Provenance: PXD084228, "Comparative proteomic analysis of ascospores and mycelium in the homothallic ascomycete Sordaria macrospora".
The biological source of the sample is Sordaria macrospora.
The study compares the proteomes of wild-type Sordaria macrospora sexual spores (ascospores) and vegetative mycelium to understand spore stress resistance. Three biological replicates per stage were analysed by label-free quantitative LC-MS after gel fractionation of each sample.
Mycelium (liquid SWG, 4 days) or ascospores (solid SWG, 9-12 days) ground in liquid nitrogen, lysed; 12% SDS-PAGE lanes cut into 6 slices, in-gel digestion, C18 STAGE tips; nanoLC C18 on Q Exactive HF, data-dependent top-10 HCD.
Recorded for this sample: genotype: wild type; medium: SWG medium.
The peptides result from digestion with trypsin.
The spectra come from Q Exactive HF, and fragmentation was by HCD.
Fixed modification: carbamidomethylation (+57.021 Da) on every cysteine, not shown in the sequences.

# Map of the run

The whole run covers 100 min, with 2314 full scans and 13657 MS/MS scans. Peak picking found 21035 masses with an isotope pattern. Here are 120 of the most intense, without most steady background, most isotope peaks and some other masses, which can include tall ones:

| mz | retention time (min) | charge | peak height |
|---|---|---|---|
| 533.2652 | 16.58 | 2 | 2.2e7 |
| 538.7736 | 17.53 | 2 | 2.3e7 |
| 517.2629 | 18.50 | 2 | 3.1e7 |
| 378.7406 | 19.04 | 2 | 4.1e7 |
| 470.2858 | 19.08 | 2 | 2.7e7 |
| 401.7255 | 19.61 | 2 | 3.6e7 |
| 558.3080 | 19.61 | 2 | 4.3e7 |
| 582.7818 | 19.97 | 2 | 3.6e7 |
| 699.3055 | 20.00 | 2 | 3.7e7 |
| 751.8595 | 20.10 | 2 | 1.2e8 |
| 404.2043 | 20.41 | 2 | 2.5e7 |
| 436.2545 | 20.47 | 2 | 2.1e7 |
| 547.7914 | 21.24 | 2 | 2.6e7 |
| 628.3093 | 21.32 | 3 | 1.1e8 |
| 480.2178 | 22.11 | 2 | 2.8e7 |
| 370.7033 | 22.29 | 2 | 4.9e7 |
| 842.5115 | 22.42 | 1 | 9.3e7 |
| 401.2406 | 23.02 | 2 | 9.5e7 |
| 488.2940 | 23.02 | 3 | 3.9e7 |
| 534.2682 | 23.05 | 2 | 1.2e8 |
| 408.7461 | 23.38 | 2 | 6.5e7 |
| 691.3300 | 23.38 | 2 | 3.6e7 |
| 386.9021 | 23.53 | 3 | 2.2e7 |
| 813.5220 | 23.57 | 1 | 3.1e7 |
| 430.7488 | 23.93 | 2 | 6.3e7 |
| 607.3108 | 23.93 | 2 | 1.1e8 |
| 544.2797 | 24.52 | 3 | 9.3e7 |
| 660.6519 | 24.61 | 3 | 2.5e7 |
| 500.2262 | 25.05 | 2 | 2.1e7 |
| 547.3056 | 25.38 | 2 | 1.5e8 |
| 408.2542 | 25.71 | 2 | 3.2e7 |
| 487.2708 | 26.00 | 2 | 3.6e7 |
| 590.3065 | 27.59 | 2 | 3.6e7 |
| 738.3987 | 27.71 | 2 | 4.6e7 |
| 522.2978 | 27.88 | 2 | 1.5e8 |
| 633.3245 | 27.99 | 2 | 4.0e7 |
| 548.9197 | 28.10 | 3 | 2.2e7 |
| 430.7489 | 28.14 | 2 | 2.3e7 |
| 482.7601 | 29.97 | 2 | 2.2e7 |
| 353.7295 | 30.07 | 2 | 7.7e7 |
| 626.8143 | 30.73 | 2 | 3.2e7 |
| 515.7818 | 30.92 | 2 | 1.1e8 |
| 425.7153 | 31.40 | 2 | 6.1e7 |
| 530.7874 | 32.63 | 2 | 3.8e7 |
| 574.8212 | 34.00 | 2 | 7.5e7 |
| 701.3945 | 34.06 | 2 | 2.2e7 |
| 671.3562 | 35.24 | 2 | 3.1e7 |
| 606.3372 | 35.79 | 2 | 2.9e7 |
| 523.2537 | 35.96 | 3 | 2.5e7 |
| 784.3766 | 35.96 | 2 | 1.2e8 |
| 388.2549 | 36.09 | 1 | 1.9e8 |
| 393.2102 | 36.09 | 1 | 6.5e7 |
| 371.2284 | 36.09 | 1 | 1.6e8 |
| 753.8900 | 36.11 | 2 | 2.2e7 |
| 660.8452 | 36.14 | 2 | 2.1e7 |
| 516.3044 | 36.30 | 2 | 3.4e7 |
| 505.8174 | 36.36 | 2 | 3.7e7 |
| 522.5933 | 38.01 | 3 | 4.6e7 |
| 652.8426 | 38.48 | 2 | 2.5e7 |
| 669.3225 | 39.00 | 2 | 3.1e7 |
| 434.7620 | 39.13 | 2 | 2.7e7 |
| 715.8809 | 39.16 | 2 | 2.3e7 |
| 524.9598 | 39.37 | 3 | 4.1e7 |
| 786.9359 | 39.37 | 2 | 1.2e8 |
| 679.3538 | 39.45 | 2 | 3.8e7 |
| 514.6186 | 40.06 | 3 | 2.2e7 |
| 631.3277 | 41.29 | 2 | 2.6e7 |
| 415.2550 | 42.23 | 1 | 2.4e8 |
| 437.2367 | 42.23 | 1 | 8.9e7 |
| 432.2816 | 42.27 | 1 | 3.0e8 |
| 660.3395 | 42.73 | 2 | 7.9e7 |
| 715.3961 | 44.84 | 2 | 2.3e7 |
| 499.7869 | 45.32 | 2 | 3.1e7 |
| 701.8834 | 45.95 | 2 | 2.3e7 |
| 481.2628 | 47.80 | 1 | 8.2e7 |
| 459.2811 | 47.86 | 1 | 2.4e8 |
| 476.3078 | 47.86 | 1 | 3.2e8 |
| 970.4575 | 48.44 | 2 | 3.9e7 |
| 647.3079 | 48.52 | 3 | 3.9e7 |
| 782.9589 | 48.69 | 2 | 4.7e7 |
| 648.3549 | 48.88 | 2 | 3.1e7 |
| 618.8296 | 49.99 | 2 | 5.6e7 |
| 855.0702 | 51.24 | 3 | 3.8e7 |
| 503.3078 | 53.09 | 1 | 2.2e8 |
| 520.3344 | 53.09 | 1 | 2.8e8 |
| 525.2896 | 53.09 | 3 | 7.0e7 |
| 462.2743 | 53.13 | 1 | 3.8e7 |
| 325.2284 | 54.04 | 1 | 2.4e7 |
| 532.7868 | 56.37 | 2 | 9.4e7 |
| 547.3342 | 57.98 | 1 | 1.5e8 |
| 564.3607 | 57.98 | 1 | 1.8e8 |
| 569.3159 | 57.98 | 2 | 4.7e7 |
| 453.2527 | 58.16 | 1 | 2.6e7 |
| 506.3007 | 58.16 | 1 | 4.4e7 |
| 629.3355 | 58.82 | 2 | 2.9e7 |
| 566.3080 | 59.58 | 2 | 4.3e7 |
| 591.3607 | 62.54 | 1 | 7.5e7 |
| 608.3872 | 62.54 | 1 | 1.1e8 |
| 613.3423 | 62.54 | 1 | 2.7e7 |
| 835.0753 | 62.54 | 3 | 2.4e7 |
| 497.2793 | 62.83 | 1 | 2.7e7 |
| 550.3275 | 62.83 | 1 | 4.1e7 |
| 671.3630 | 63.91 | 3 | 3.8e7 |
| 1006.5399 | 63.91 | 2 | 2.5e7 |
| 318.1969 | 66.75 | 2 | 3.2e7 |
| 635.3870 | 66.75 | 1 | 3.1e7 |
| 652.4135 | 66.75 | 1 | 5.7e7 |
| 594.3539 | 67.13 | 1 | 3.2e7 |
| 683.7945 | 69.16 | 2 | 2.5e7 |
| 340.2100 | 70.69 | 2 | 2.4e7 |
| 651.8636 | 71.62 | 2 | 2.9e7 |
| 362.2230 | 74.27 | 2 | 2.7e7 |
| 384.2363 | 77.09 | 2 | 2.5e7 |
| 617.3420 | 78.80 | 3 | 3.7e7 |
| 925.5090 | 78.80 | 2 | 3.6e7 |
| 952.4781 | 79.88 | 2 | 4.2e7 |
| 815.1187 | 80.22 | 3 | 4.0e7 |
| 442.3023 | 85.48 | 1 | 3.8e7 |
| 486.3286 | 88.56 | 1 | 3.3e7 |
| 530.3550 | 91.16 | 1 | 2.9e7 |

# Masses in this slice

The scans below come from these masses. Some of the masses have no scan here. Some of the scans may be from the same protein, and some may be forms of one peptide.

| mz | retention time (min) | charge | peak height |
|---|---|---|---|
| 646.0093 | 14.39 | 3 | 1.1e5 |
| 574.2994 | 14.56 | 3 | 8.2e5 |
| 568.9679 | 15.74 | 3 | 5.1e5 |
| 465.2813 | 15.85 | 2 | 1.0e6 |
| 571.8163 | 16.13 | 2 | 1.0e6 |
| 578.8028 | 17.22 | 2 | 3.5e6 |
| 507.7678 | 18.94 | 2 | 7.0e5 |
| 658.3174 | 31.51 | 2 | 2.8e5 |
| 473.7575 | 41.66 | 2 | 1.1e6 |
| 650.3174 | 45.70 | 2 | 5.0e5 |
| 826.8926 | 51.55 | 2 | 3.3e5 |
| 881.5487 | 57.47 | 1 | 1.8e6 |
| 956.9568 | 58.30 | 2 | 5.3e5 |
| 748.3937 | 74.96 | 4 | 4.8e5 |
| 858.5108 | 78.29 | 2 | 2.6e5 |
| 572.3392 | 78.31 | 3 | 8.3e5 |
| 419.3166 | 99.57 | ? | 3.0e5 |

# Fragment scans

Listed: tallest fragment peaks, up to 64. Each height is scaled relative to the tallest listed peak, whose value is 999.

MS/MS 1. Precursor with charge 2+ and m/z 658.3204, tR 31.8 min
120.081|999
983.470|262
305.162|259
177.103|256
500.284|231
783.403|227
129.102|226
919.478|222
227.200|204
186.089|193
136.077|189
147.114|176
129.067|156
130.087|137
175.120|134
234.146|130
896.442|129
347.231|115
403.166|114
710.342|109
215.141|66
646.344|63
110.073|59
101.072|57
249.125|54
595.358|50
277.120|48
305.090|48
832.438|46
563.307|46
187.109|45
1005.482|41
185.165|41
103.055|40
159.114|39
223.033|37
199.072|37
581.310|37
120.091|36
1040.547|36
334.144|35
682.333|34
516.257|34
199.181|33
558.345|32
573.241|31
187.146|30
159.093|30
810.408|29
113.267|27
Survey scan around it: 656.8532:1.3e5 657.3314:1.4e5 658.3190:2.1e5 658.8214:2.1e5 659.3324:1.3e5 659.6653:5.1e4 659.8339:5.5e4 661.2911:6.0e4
Rank 1: AGGFSSVM(+15.99)SELSK, probability 90%
Peak annotations: 101.072 -> a2; 120.081 -> F immonium; 129.067 -> b2; 129.102 -> y1-H2O; 130.087 -> y1-NH3; 147.114 -> y1; 159.114 -> SV-CO internal; 186.089 -> b3; 187.109 -> SV internal; 234.146 -> y2; 334.144 -> SVM(+15.99) internal; 347.231 -> y3; 563.307 -> y5; 646.344 -> y6-CH4SO; 710.342 -> y6; 896.442 -> y8; 919.478 -> y9-CH4SO; 983.470 -> y9

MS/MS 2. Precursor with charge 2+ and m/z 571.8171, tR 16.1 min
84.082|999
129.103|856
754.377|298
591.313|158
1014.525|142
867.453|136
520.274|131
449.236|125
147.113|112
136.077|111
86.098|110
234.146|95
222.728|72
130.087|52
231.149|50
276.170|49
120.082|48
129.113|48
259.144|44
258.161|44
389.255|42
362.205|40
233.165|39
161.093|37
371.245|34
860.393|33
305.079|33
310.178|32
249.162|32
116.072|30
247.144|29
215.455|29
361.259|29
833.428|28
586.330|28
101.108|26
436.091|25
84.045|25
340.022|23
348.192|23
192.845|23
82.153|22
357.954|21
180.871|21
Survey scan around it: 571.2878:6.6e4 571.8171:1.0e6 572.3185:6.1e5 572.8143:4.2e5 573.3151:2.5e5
Rank 1: KFIYAASQSK, probability 99%
Peak annotations: 84.045 -> Q-NH3 immonium; 84.082 -> K-NH3 immonium; 86.098 -> L/I immonium; 101.108 -> a1; 120.082 -> F immonium; 129.103 -> y1-H2O; 130.087 -> y1-NH3; 136.077 -> Y immonium; 147.113 -> y1; 234.146 -> y2; 258.161 -> b2-H2O; 259.144 -> b2-NH3; 276.170 -> b2; 348.192 -> IYA internal; 361.259 -> a3; 362.205 -> y3; 371.245 -> b3-H2O; 389.255 -> b3; 449.236 -> y4; 520.274 -> y5; 591.313 -> y6; 754.377 -> y7; 867.453 -> y8; 1014.525 -> y9

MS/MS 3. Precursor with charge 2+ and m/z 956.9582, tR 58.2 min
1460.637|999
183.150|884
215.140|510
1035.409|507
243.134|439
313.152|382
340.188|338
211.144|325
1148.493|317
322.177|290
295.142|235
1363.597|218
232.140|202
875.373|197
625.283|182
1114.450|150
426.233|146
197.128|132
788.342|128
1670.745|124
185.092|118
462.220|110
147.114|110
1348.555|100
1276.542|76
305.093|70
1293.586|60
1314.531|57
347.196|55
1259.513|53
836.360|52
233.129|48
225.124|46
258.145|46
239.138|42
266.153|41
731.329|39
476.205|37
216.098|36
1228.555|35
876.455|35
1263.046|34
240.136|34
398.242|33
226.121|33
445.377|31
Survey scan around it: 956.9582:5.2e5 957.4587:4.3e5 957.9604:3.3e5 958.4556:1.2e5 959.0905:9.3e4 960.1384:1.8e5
Rank 1: ELPLPSQICSYYDAEK, probability 99%
Peak annotations: 147.114 -> y1; 183.150 -> LP-CO internal; 185.092 -> PS internal; 211.144 -> LP internal; 215.140 -> a2; 216.098 -> SQ internal; 225.124 -> b2-H2O; 243.134 -> b2; 258.145 -> y2-H2O; 295.142 -> PSQ-H2O internal; 313.152 -> PSQ internal; 322.177 -> b3-H2O; 340.188 -> b3; 347.196 -> y3; 426.233 -> LPSQ internal; 462.220 -> y4; 625.283 -> y5; 788.342 -> y6; 875.373 -> y7; 1035.409 -> y8; 1148.493 -> y9; 1259.513 -> y10-NH3; 1276.542 -> y10; 1363.597 -> y11; 1460.637 -> y12; 1670.745 -> y14

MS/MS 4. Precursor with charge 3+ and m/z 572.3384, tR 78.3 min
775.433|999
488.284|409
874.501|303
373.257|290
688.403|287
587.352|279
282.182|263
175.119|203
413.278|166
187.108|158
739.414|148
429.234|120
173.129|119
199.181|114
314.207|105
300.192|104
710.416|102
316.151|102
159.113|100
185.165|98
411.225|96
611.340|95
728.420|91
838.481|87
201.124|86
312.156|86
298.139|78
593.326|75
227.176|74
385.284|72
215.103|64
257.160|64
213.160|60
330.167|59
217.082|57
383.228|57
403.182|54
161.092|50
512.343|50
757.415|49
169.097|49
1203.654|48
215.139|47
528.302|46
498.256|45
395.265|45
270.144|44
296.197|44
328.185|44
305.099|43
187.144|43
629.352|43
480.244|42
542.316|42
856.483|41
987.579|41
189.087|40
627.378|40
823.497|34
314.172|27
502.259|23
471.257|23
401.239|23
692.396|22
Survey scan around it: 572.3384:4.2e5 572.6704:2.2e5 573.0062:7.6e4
Rank 1: VSLIVDTLVSTVDVVR, probability 99%
Peak annotations: 159.113 -> a2; 161.092 -> ST-CO internal; 169.097 -> b2-H2O; 173.129 -> SL-CO internal; 175.119 -> y1; 185.165 -> IV-CO internal; 187.108 -> b2; 187.144 -> TL-CO internal; 189.087 -> ST internal; 199.181 -> LI-CO internal; 201.124 -> SL internal; 213.160 -> IV internal; 215.103 -> VD internal; 215.139 -> TL internal; 217.082 -> DT internal; 227.176 -> LI internal; 257.160 -> y2-NH3; 282.182 -> b3-H2O; 296.197 -> SLI-H2O internal; 298.139 -> VDT-H2O internal; 300.192 -> b3; 312.156 -> DTL-H2O internal; 314.172 -> VDV internal; 314.207 -> SLI internal; 316.151 -> VDT internal; 328.185 -> IVD internal; 330.167 -> DTL internal; 373.257 -> y3; 385.284 -> a4; 395.265 -> b4-H2O; 401.239 -> TLVS internal; 403.182 -> STVD internal; 413.278 -> b4; 429.234 -> IVDT internal; 471.257 -> y4-NH3; 488.284 -> y4; 512.343 -> b5; 587.352 -> y5; 593.326 -> y11-H2O^2; 627.378 -> b6; 688.403 -> y6; 710.416 -> b7-H2O; 728.420 -> b7; 757.415 -> y7-H2O; 775.433 -> y7; 823.497 -> b8-H2O; 856.483 -> y8-H2O; 874.501 -> y8; 987.579 -> y9; 1203.654 -> y11

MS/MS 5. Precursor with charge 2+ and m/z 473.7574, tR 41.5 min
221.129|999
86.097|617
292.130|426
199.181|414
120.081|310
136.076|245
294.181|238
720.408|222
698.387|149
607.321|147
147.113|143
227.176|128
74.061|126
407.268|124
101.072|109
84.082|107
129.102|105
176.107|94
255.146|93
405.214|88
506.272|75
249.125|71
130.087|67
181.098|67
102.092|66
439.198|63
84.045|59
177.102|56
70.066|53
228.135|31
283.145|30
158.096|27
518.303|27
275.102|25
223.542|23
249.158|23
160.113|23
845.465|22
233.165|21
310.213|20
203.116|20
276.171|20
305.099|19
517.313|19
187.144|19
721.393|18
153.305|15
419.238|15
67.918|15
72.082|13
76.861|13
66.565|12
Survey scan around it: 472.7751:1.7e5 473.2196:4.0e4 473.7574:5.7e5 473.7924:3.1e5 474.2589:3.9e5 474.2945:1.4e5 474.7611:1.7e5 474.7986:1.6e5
Rank 1: TFYQIFK, probability 99%
Peak annotations: 74.061 -> a1; 84.045 -> Q-NH3 immonium; 84.082 -> K-NH3 immonium; 86.097 -> L/I immonium; 101.072 -> Q immonium; 120.081 -> F immonium; 129.102 -> y1-H2O; 130.087 -> y1-NH3; 136.076 -> Y immonium; 147.113 -> y1; 221.129 -> a2; 249.125 -> b2; 276.171 -> y2-H2O; 292.130 -> YQ internal; 294.181 -> y2; 405.214 -> YQI internal; 407.268 -> y3; 439.198 -> FYQ internal; 517.313 -> y4-H2O; 518.303 -> y4-NH3; 698.387 -> y5; 845.465 -> y6
Another precursor seems to contribute: LIITSFPR (2+), giving 227.176 -> b2; 419.238 -> y3; 506.272 -> y4; 607.321 -> y5; 720.408 -> y6

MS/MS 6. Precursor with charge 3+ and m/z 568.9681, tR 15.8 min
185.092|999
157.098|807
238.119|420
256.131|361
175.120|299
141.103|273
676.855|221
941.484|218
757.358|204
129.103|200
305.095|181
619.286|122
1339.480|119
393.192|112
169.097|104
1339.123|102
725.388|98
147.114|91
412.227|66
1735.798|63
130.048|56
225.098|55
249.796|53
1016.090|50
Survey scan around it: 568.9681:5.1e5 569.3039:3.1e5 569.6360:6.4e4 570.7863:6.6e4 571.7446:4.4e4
Rank 1: SPAPPGTRPPKPESMR, probability 90%
Peak annotations: 141.103 -> PA-CO internal; 157.098 -> a2; 169.097 -> PA internal; 175.120 -> y1; 185.092 -> b2; 238.119 -> b3-H2O; 256.131 -> b3; 393.192 -> y3; 619.286 -> y5; 676.855 -> y12^2; 725.388 -> y13^2; 941.484 -> y8

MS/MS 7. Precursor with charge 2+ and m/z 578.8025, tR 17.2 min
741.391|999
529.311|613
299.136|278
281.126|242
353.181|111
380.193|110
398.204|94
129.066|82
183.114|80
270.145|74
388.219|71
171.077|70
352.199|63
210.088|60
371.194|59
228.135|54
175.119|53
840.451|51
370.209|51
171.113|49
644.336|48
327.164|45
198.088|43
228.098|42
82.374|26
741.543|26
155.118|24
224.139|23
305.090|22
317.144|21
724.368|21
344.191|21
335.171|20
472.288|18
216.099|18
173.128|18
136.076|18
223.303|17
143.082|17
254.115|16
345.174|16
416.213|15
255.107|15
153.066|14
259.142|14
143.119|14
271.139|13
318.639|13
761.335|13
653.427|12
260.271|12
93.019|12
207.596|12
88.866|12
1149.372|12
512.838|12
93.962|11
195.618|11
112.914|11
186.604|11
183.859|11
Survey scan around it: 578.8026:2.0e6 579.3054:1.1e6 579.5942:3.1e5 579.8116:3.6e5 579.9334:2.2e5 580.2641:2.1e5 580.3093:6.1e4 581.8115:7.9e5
Rank 1: AGSTVPDGPVTR, probability 99%
Peak annotations: 129.066 -> b2; 175.119 -> y1; 198.088 -> b3-H2O; 216.099 -> b3; 259.142 -> y2-NH3; 299.136 -> b4-H2O; 317.144 -> b4; 345.174 -> GSTV internal; 371.194 -> y7^2; 388.219 -> a5; 398.204 -> b5-H2O; 416.213 -> b5; 472.288 -> y4; 529.311 -> y5; 644.336 -> y6; 724.368 -> y7-NH3; 741.391 -> y7; 840.451 -> y8

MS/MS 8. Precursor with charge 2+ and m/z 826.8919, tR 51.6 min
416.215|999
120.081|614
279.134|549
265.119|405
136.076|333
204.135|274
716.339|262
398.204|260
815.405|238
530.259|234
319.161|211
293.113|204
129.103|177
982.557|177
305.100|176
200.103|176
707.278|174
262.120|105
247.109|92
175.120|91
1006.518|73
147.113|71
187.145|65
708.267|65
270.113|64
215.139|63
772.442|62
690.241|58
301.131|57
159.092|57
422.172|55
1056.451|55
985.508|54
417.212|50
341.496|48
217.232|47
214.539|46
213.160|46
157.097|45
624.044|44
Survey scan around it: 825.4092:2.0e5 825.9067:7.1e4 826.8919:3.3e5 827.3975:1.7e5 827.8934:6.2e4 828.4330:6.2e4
Rank 1: EYFNNGIVWNPN(+0.98)GK, probability 99%
Peak annotations: 120.081 -> F immonium; 129.103 -> y1-H2O; 136.076 -> Y immonium; 147.113 -> y1; 159.092 -> W immonium; 204.135 -> y2; 213.160 -> IV internal; 262.120 -> FN internal; 265.119 -> a2; 293.113 -> b2; 301.131 -> WN internal; 319.161 -> y3; 398.204 -> y4-H2O; 416.215 -> y4; 422.172 -> b3-H2O; 530.259 -> y5; 707.278 -> b6-H2O; 708.267 -> b6-NH3; 716.339 -> y6; 815.405 -> y7; 985.508 -> y9

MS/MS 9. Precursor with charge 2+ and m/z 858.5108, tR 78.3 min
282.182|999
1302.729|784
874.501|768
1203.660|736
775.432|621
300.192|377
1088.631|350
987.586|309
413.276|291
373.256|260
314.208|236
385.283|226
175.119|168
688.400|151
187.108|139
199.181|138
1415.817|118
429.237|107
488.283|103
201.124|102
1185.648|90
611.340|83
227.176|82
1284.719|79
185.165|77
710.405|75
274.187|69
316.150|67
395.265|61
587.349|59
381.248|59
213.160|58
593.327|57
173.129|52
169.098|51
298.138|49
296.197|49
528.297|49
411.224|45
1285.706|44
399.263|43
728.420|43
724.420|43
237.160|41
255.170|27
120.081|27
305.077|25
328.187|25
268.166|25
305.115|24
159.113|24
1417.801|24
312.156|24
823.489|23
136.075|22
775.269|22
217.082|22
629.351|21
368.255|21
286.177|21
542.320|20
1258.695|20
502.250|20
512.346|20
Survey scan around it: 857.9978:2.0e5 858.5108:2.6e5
Rank 1: VSLIVDTLVSTVDVVR picked at isotope +1, probability 99%
Peak annotations: 159.113 -> a2; 169.098 -> b2-H2O; 173.129 -> SL-CO internal; 175.119 -> y1; 185.165 -> IV-CO internal; 187.108 -> b2; 199.181 -> LI-CO internal; 201.124 -> SL internal; 213.160 -> IV internal; 217.082 -> DT internal; 227.176 -> LI internal; 274.187 -> y2; 282.182 -> b3-H2O; 296.197 -> SLI-H2O internal; 298.138 -> VDT-H2O internal; 300.192 -> b3; 314.208 -> SLI internal; 316.150 -> VDT internal; 328.187 -> IVD internal; 373.256 -> y3; 385.283 -> a4; 395.265 -> b4-H2O; 413.276 -> b4; 429.237 -> y8-NH3^2; 488.283 -> y4; 512.346 -> b5; 587.349 -> y5; 593.327 -> y11-H2O^2; 688.400 -> y6; 710.405 -> b7-H2O; 728.420 -> b7; 775.432 -> y7; 823.489 -> b8-H2O; 874.501 -> y8; 987.586 -> y9; 1088.631 -> y10; 1185.648 -> y11-H2O; 1203.660 -> y11; 1284.719 -> y12-H2O; 1285.706 -> y12-NH3; 1302.729 -> y12; 1415.817 -> y13

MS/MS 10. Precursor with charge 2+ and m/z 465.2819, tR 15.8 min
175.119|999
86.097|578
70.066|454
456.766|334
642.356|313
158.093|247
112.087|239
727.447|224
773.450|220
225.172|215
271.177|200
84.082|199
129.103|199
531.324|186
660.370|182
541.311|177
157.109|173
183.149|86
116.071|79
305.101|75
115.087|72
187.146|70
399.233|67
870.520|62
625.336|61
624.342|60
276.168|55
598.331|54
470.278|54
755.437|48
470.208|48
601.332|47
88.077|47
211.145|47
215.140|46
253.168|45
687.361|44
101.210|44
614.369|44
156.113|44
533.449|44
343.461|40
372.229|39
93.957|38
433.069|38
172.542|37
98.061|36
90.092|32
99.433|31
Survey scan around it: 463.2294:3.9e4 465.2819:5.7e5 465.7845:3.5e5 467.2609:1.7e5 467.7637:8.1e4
Rank 1: RLEAATLR, probability 99%
Peak annotations: 86.097 -> L/I immonium; 112.087 -> R-NH3 immonium; 157.109 -> y1-H2O; 158.093 -> y1-NH3; 175.119 -> y1; 187.146 -> TL-CO internal; 215.140 -> TL internal; 253.168 -> b2-NH3; 271.177 -> y2-NH3; 372.229 -> y3-NH3; 399.233 -> b3; 456.766 -> p-NH3^2; 470.278 -> b4; 531.324 -> y5; 541.311 -> b5; 624.342 -> b6-H2O; 625.336 -> b6-NH3; 642.356 -> b6; 660.370 -> y6; 727.447 -> a7; 755.437 -> b7; 773.450 -> y7

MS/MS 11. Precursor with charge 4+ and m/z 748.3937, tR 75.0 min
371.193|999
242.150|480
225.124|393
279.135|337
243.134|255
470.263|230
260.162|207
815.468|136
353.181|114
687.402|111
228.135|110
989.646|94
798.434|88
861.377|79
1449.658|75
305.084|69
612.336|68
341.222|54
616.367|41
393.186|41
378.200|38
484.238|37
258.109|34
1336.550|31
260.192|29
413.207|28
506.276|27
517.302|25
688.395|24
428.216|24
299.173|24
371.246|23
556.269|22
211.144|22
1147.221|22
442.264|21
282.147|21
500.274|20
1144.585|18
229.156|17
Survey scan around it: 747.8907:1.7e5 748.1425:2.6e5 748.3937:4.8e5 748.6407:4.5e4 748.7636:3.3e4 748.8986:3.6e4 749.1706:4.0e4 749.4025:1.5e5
Rank 1: KLDMNSGDFQEAIKPISDAIQAVQEIK picked at isotope +2, probability 90%
Peak annotations: 260.192 -> y2; 500.274 -> y4-NH3; 517.302 -> y4; 616.367 -> y5; 687.402 -> y6; 798.434 -> y7-NH3; 815.468 -> y7; 861.377 -> b8; 1449.658 -> b13

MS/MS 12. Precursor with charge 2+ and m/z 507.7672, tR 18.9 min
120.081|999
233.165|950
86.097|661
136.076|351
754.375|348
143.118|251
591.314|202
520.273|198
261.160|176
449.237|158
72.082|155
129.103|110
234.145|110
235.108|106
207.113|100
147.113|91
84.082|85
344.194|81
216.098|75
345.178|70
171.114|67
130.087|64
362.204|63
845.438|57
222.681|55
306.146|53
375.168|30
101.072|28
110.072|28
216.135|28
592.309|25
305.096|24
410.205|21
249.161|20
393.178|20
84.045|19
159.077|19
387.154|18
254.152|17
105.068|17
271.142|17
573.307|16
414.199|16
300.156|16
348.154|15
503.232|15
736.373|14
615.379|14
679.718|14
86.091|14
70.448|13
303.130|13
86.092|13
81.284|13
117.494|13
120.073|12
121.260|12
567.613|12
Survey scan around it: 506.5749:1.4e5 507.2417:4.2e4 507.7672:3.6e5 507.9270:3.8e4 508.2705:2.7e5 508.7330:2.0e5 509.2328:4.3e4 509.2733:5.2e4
Against scan 2, the neutral mass is about 128.10 Da lighter. Shared peaks include that scan's y1, y2, y3, y4, y5, y6 and y7. Shifted by that mass: scan 2's b3 to 261.160 (b2 here).
Rank 1: FIYAASQSK, probability 99%
Peak annotations: 84.045 -> Q-NH3 immonium; 84.082 -> K-NH3 immonium; 86.097 -> L/I immonium; 101.072 -> Q immonium; 120.081 -> F immonium; 129.103 -> y1-H2O; 130.087 -> y1-NH3; 136.076 -> Y immonium; 147.113 -> y1; 159.077 -> AS internal; 207.113 -> YA-CO internal; 216.098 -> SQ internal; 216.135 -> y2-H2O; 233.165 -> a2; 234.145 -> y2; 235.108 -> YA internal; 261.160 -> b2; 303.130 -> SQS internal; 306.146 -> YAA internal; 344.194 -> y3-H2O; 345.178 -> y3-NH3; 362.204 -> y3; 393.178 -> YAAS internal; 449.237 -> y4; 520.273 -> y5; 591.314 -> y6; 754.375 -> y7

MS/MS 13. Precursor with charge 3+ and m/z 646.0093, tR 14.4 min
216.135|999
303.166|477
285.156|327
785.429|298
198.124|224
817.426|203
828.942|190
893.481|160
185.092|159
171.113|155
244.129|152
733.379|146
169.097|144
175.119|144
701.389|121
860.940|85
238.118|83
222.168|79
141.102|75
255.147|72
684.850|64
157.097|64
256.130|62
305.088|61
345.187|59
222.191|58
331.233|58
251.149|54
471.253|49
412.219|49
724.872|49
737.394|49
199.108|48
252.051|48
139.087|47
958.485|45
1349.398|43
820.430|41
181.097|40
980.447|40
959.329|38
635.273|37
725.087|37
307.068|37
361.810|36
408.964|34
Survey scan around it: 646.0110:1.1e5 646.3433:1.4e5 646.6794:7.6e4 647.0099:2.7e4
Rank 1: SKSPAPPGTRPPKPESM(+15.99)R, probability 90%
Peak annotations: 141.102 -> PA-CO internal; 157.097 -> SP-CO internal; 169.097 -> PA internal; 175.119 -> y1; 185.092 -> SP internal; 198.124 -> b2-H2O; 199.108 -> b2-NH3; 216.135 -> b2; 238.118 -> SPA-H2O internal; 256.130 -> SPA internal; 285.156 -> b3-H2O; 303.166 -> b3; 345.187 -> y3-CH4SO; 412.219 -> b9^2; 471.253 -> b5; 635.273 -> y5; 684.850 -> y12^2; 724.872 -> y13-NH3^2; 733.379 -> y13^2; 785.429 -> y15-CH4SO^2; 817.426 -> y15^2; 828.942 -> y16-CH4SO^2; 860.940 -> y16^2; 893.481 -> y8-CH4SO

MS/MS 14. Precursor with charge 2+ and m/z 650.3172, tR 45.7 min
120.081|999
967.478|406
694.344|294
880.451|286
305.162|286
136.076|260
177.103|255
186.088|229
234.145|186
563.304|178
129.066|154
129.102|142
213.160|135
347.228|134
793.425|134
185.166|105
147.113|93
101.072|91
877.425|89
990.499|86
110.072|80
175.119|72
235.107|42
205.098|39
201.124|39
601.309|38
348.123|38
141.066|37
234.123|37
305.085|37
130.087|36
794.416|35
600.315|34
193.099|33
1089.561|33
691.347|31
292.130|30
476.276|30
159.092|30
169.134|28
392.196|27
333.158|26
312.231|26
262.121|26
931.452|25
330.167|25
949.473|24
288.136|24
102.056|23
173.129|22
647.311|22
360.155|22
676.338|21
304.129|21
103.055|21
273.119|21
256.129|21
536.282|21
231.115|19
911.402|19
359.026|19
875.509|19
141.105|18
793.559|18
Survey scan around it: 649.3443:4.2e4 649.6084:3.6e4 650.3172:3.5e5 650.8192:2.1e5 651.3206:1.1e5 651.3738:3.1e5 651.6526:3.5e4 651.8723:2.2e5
Compared with scan 1, the neutral mass is about 16.01 Da lighter. Shared peaks include scan 1's b2, b3, y1, y2, y3 and y5. Moved by the same mass: scan 1's y6 to 694.344, y8 to 880.451, y9 to 967.478.
Rank 1: AGGFSSVMSELSK, probability 99%
Peak annotations: 101.072 -> a2; 102.056 -> E immonium; 120.081 -> F immonium; 129.066 -> b2; 129.102 -> y1-H2O; 130.087 -> y1-NH3; 147.113 -> y1; 173.129 -> LS-CO internal; 177.103 -> GF-CO internal; 186.088 -> b3; 201.124 -> LS internal; 205.098 -> GF internal; 231.115 -> VM internal; 234.145 -> y2; 235.107 -> FS internal; 262.121 -> GGF internal; 292.130 -> GFS internal; 305.162 -> a4; 330.167 -> SEL internal; 333.158 -> b4; 347.228 -> y3; 348.123 -> MSE internal; 476.276 -> y4; 563.304 -> y5; 676.338 -> y6-H2O; 694.344 -> y6; 793.425 -> y7; 880.451 -> y8; 949.473 -> y9-H2O; 967.478 -> y9

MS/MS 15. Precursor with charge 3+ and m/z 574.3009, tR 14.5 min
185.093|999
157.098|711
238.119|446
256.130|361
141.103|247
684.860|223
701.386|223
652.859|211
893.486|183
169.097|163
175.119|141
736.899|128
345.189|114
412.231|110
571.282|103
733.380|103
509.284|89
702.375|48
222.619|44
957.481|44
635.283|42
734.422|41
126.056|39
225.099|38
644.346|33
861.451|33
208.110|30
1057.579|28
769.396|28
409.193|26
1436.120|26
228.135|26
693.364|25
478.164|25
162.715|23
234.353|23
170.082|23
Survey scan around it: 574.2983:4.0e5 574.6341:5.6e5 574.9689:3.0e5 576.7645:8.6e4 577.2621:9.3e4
Relative to scan 6, the neutral mass is about 16.00 Da heavier. Recurring here: that scan's b2, b3 and y1. Moved by the same mass, divided by the ion's charge: scan 6's y3 to 409.193, y5 to 635.283, y8 to 957.481, y12^2 to 684.860, y13^2 to 733.380.
Rank 1: SPAPPGTRPPKPESM(+15.99)R, probability 99%
Peak annotations: 141.103 -> PA-CO internal; 157.098 -> a2; 169.097 -> PA internal; 175.119 -> y1; 185.093 -> b2; 228.135 -> a3; 238.119 -> b3-H2O; 256.130 -> b3; 345.189 -> y3-CH4SO; 409.193 -> y3; 412.231 -> PGTR internal; 509.284 -> PPGTR internal; 571.282 -> y5-CH4SO; 635.283 -> y5; 652.859 -> y12-CH4SO^2; 684.860 -> y12^2; 701.386 -> y13-CH4SO^2; 733.380 -> y13^2; 861.451 -> b9; 893.486 -> y8-CH4SO; 957.481 -> y8

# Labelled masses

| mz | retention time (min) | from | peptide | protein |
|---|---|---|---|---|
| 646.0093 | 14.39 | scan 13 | SKSPAPPGTRPPKPESM(+15.99)R | Adenylyl cyclase-associated protein (A0A8S9A8E0) |
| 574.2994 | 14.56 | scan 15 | SPAPPGTRPPKPESM(+15.99)R | Adenylyl cyclase-associated protein (A0A8S9A8E0) |
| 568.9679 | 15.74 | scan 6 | SPAPPGTRPPKPESMR | Adenylyl cyclase-associated protein (A0A8S9A8E0) |
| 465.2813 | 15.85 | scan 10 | RLEAATLR | Adenylyl cyclase-associated protein (A0A8S9A8E0) |
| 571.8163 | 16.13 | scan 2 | KFIYAASQSK | Adenylyl cyclase-associated protein (A0A8S9A8E0) |
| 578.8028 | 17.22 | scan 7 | AGSTVPDGPVTR | Adenylyl cyclase-associated protein (A0A8S9A8E0) |
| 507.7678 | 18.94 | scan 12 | FIYAASQSK | Adenylyl cyclase-associated protein (A0A8S9A8E0) |
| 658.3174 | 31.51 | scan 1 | AGGFSSVM(+15.99)SELSK | Adenylyl cyclase-associated protein (A0A8S9A8E0) |
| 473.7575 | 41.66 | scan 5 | TFYQIFK | Adenylyl cyclase-associated protein (A0A8S9A8E0) |
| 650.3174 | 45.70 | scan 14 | AGGFSSVMSELSK | Adenylyl cyclase-associated protein (A0A8S9A8E0) |
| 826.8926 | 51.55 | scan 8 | EYFNNGIVWNPN(+0.98)GK | Adenylyl cyclase-associated protein (A0A8S9A8E0) |
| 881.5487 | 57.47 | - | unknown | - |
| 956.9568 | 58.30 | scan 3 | ELPLPSQICSYYDAEK | Adenylyl cyclase-associated protein (A0A8S9A8E0) |
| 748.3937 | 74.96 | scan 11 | KLDMNSGDFQEAIKPISDAIQAVQEIK picked at isotope +2 | Adenylyl cyclase-associated protein (A0A8S9A8E0) |
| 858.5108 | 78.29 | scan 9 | VSLIVDTLVSTVDVVR picked at isotope +1 | Adenylyl cyclase-associated protein (A0A8S9A8E0) |
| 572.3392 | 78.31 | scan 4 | VSLIVDTLVSTVDVVR | Adenylyl cyclase-associated protein (A0A8S9A8E0) |
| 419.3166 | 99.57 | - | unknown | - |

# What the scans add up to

- Scans 1, 2, 3, 4, 5, 6, 7, 8, 9, 10, 11, 12, 13, 14 and 15: 12 peptides of Adenylyl cyclase-associated protein (SMACR_01847, A0A8S9A8E0). These scans cover residues 15-22, 112-148, 214-220, 228-241, 295-307, 332-361, 424-439 and 496-511 of its 523 residues.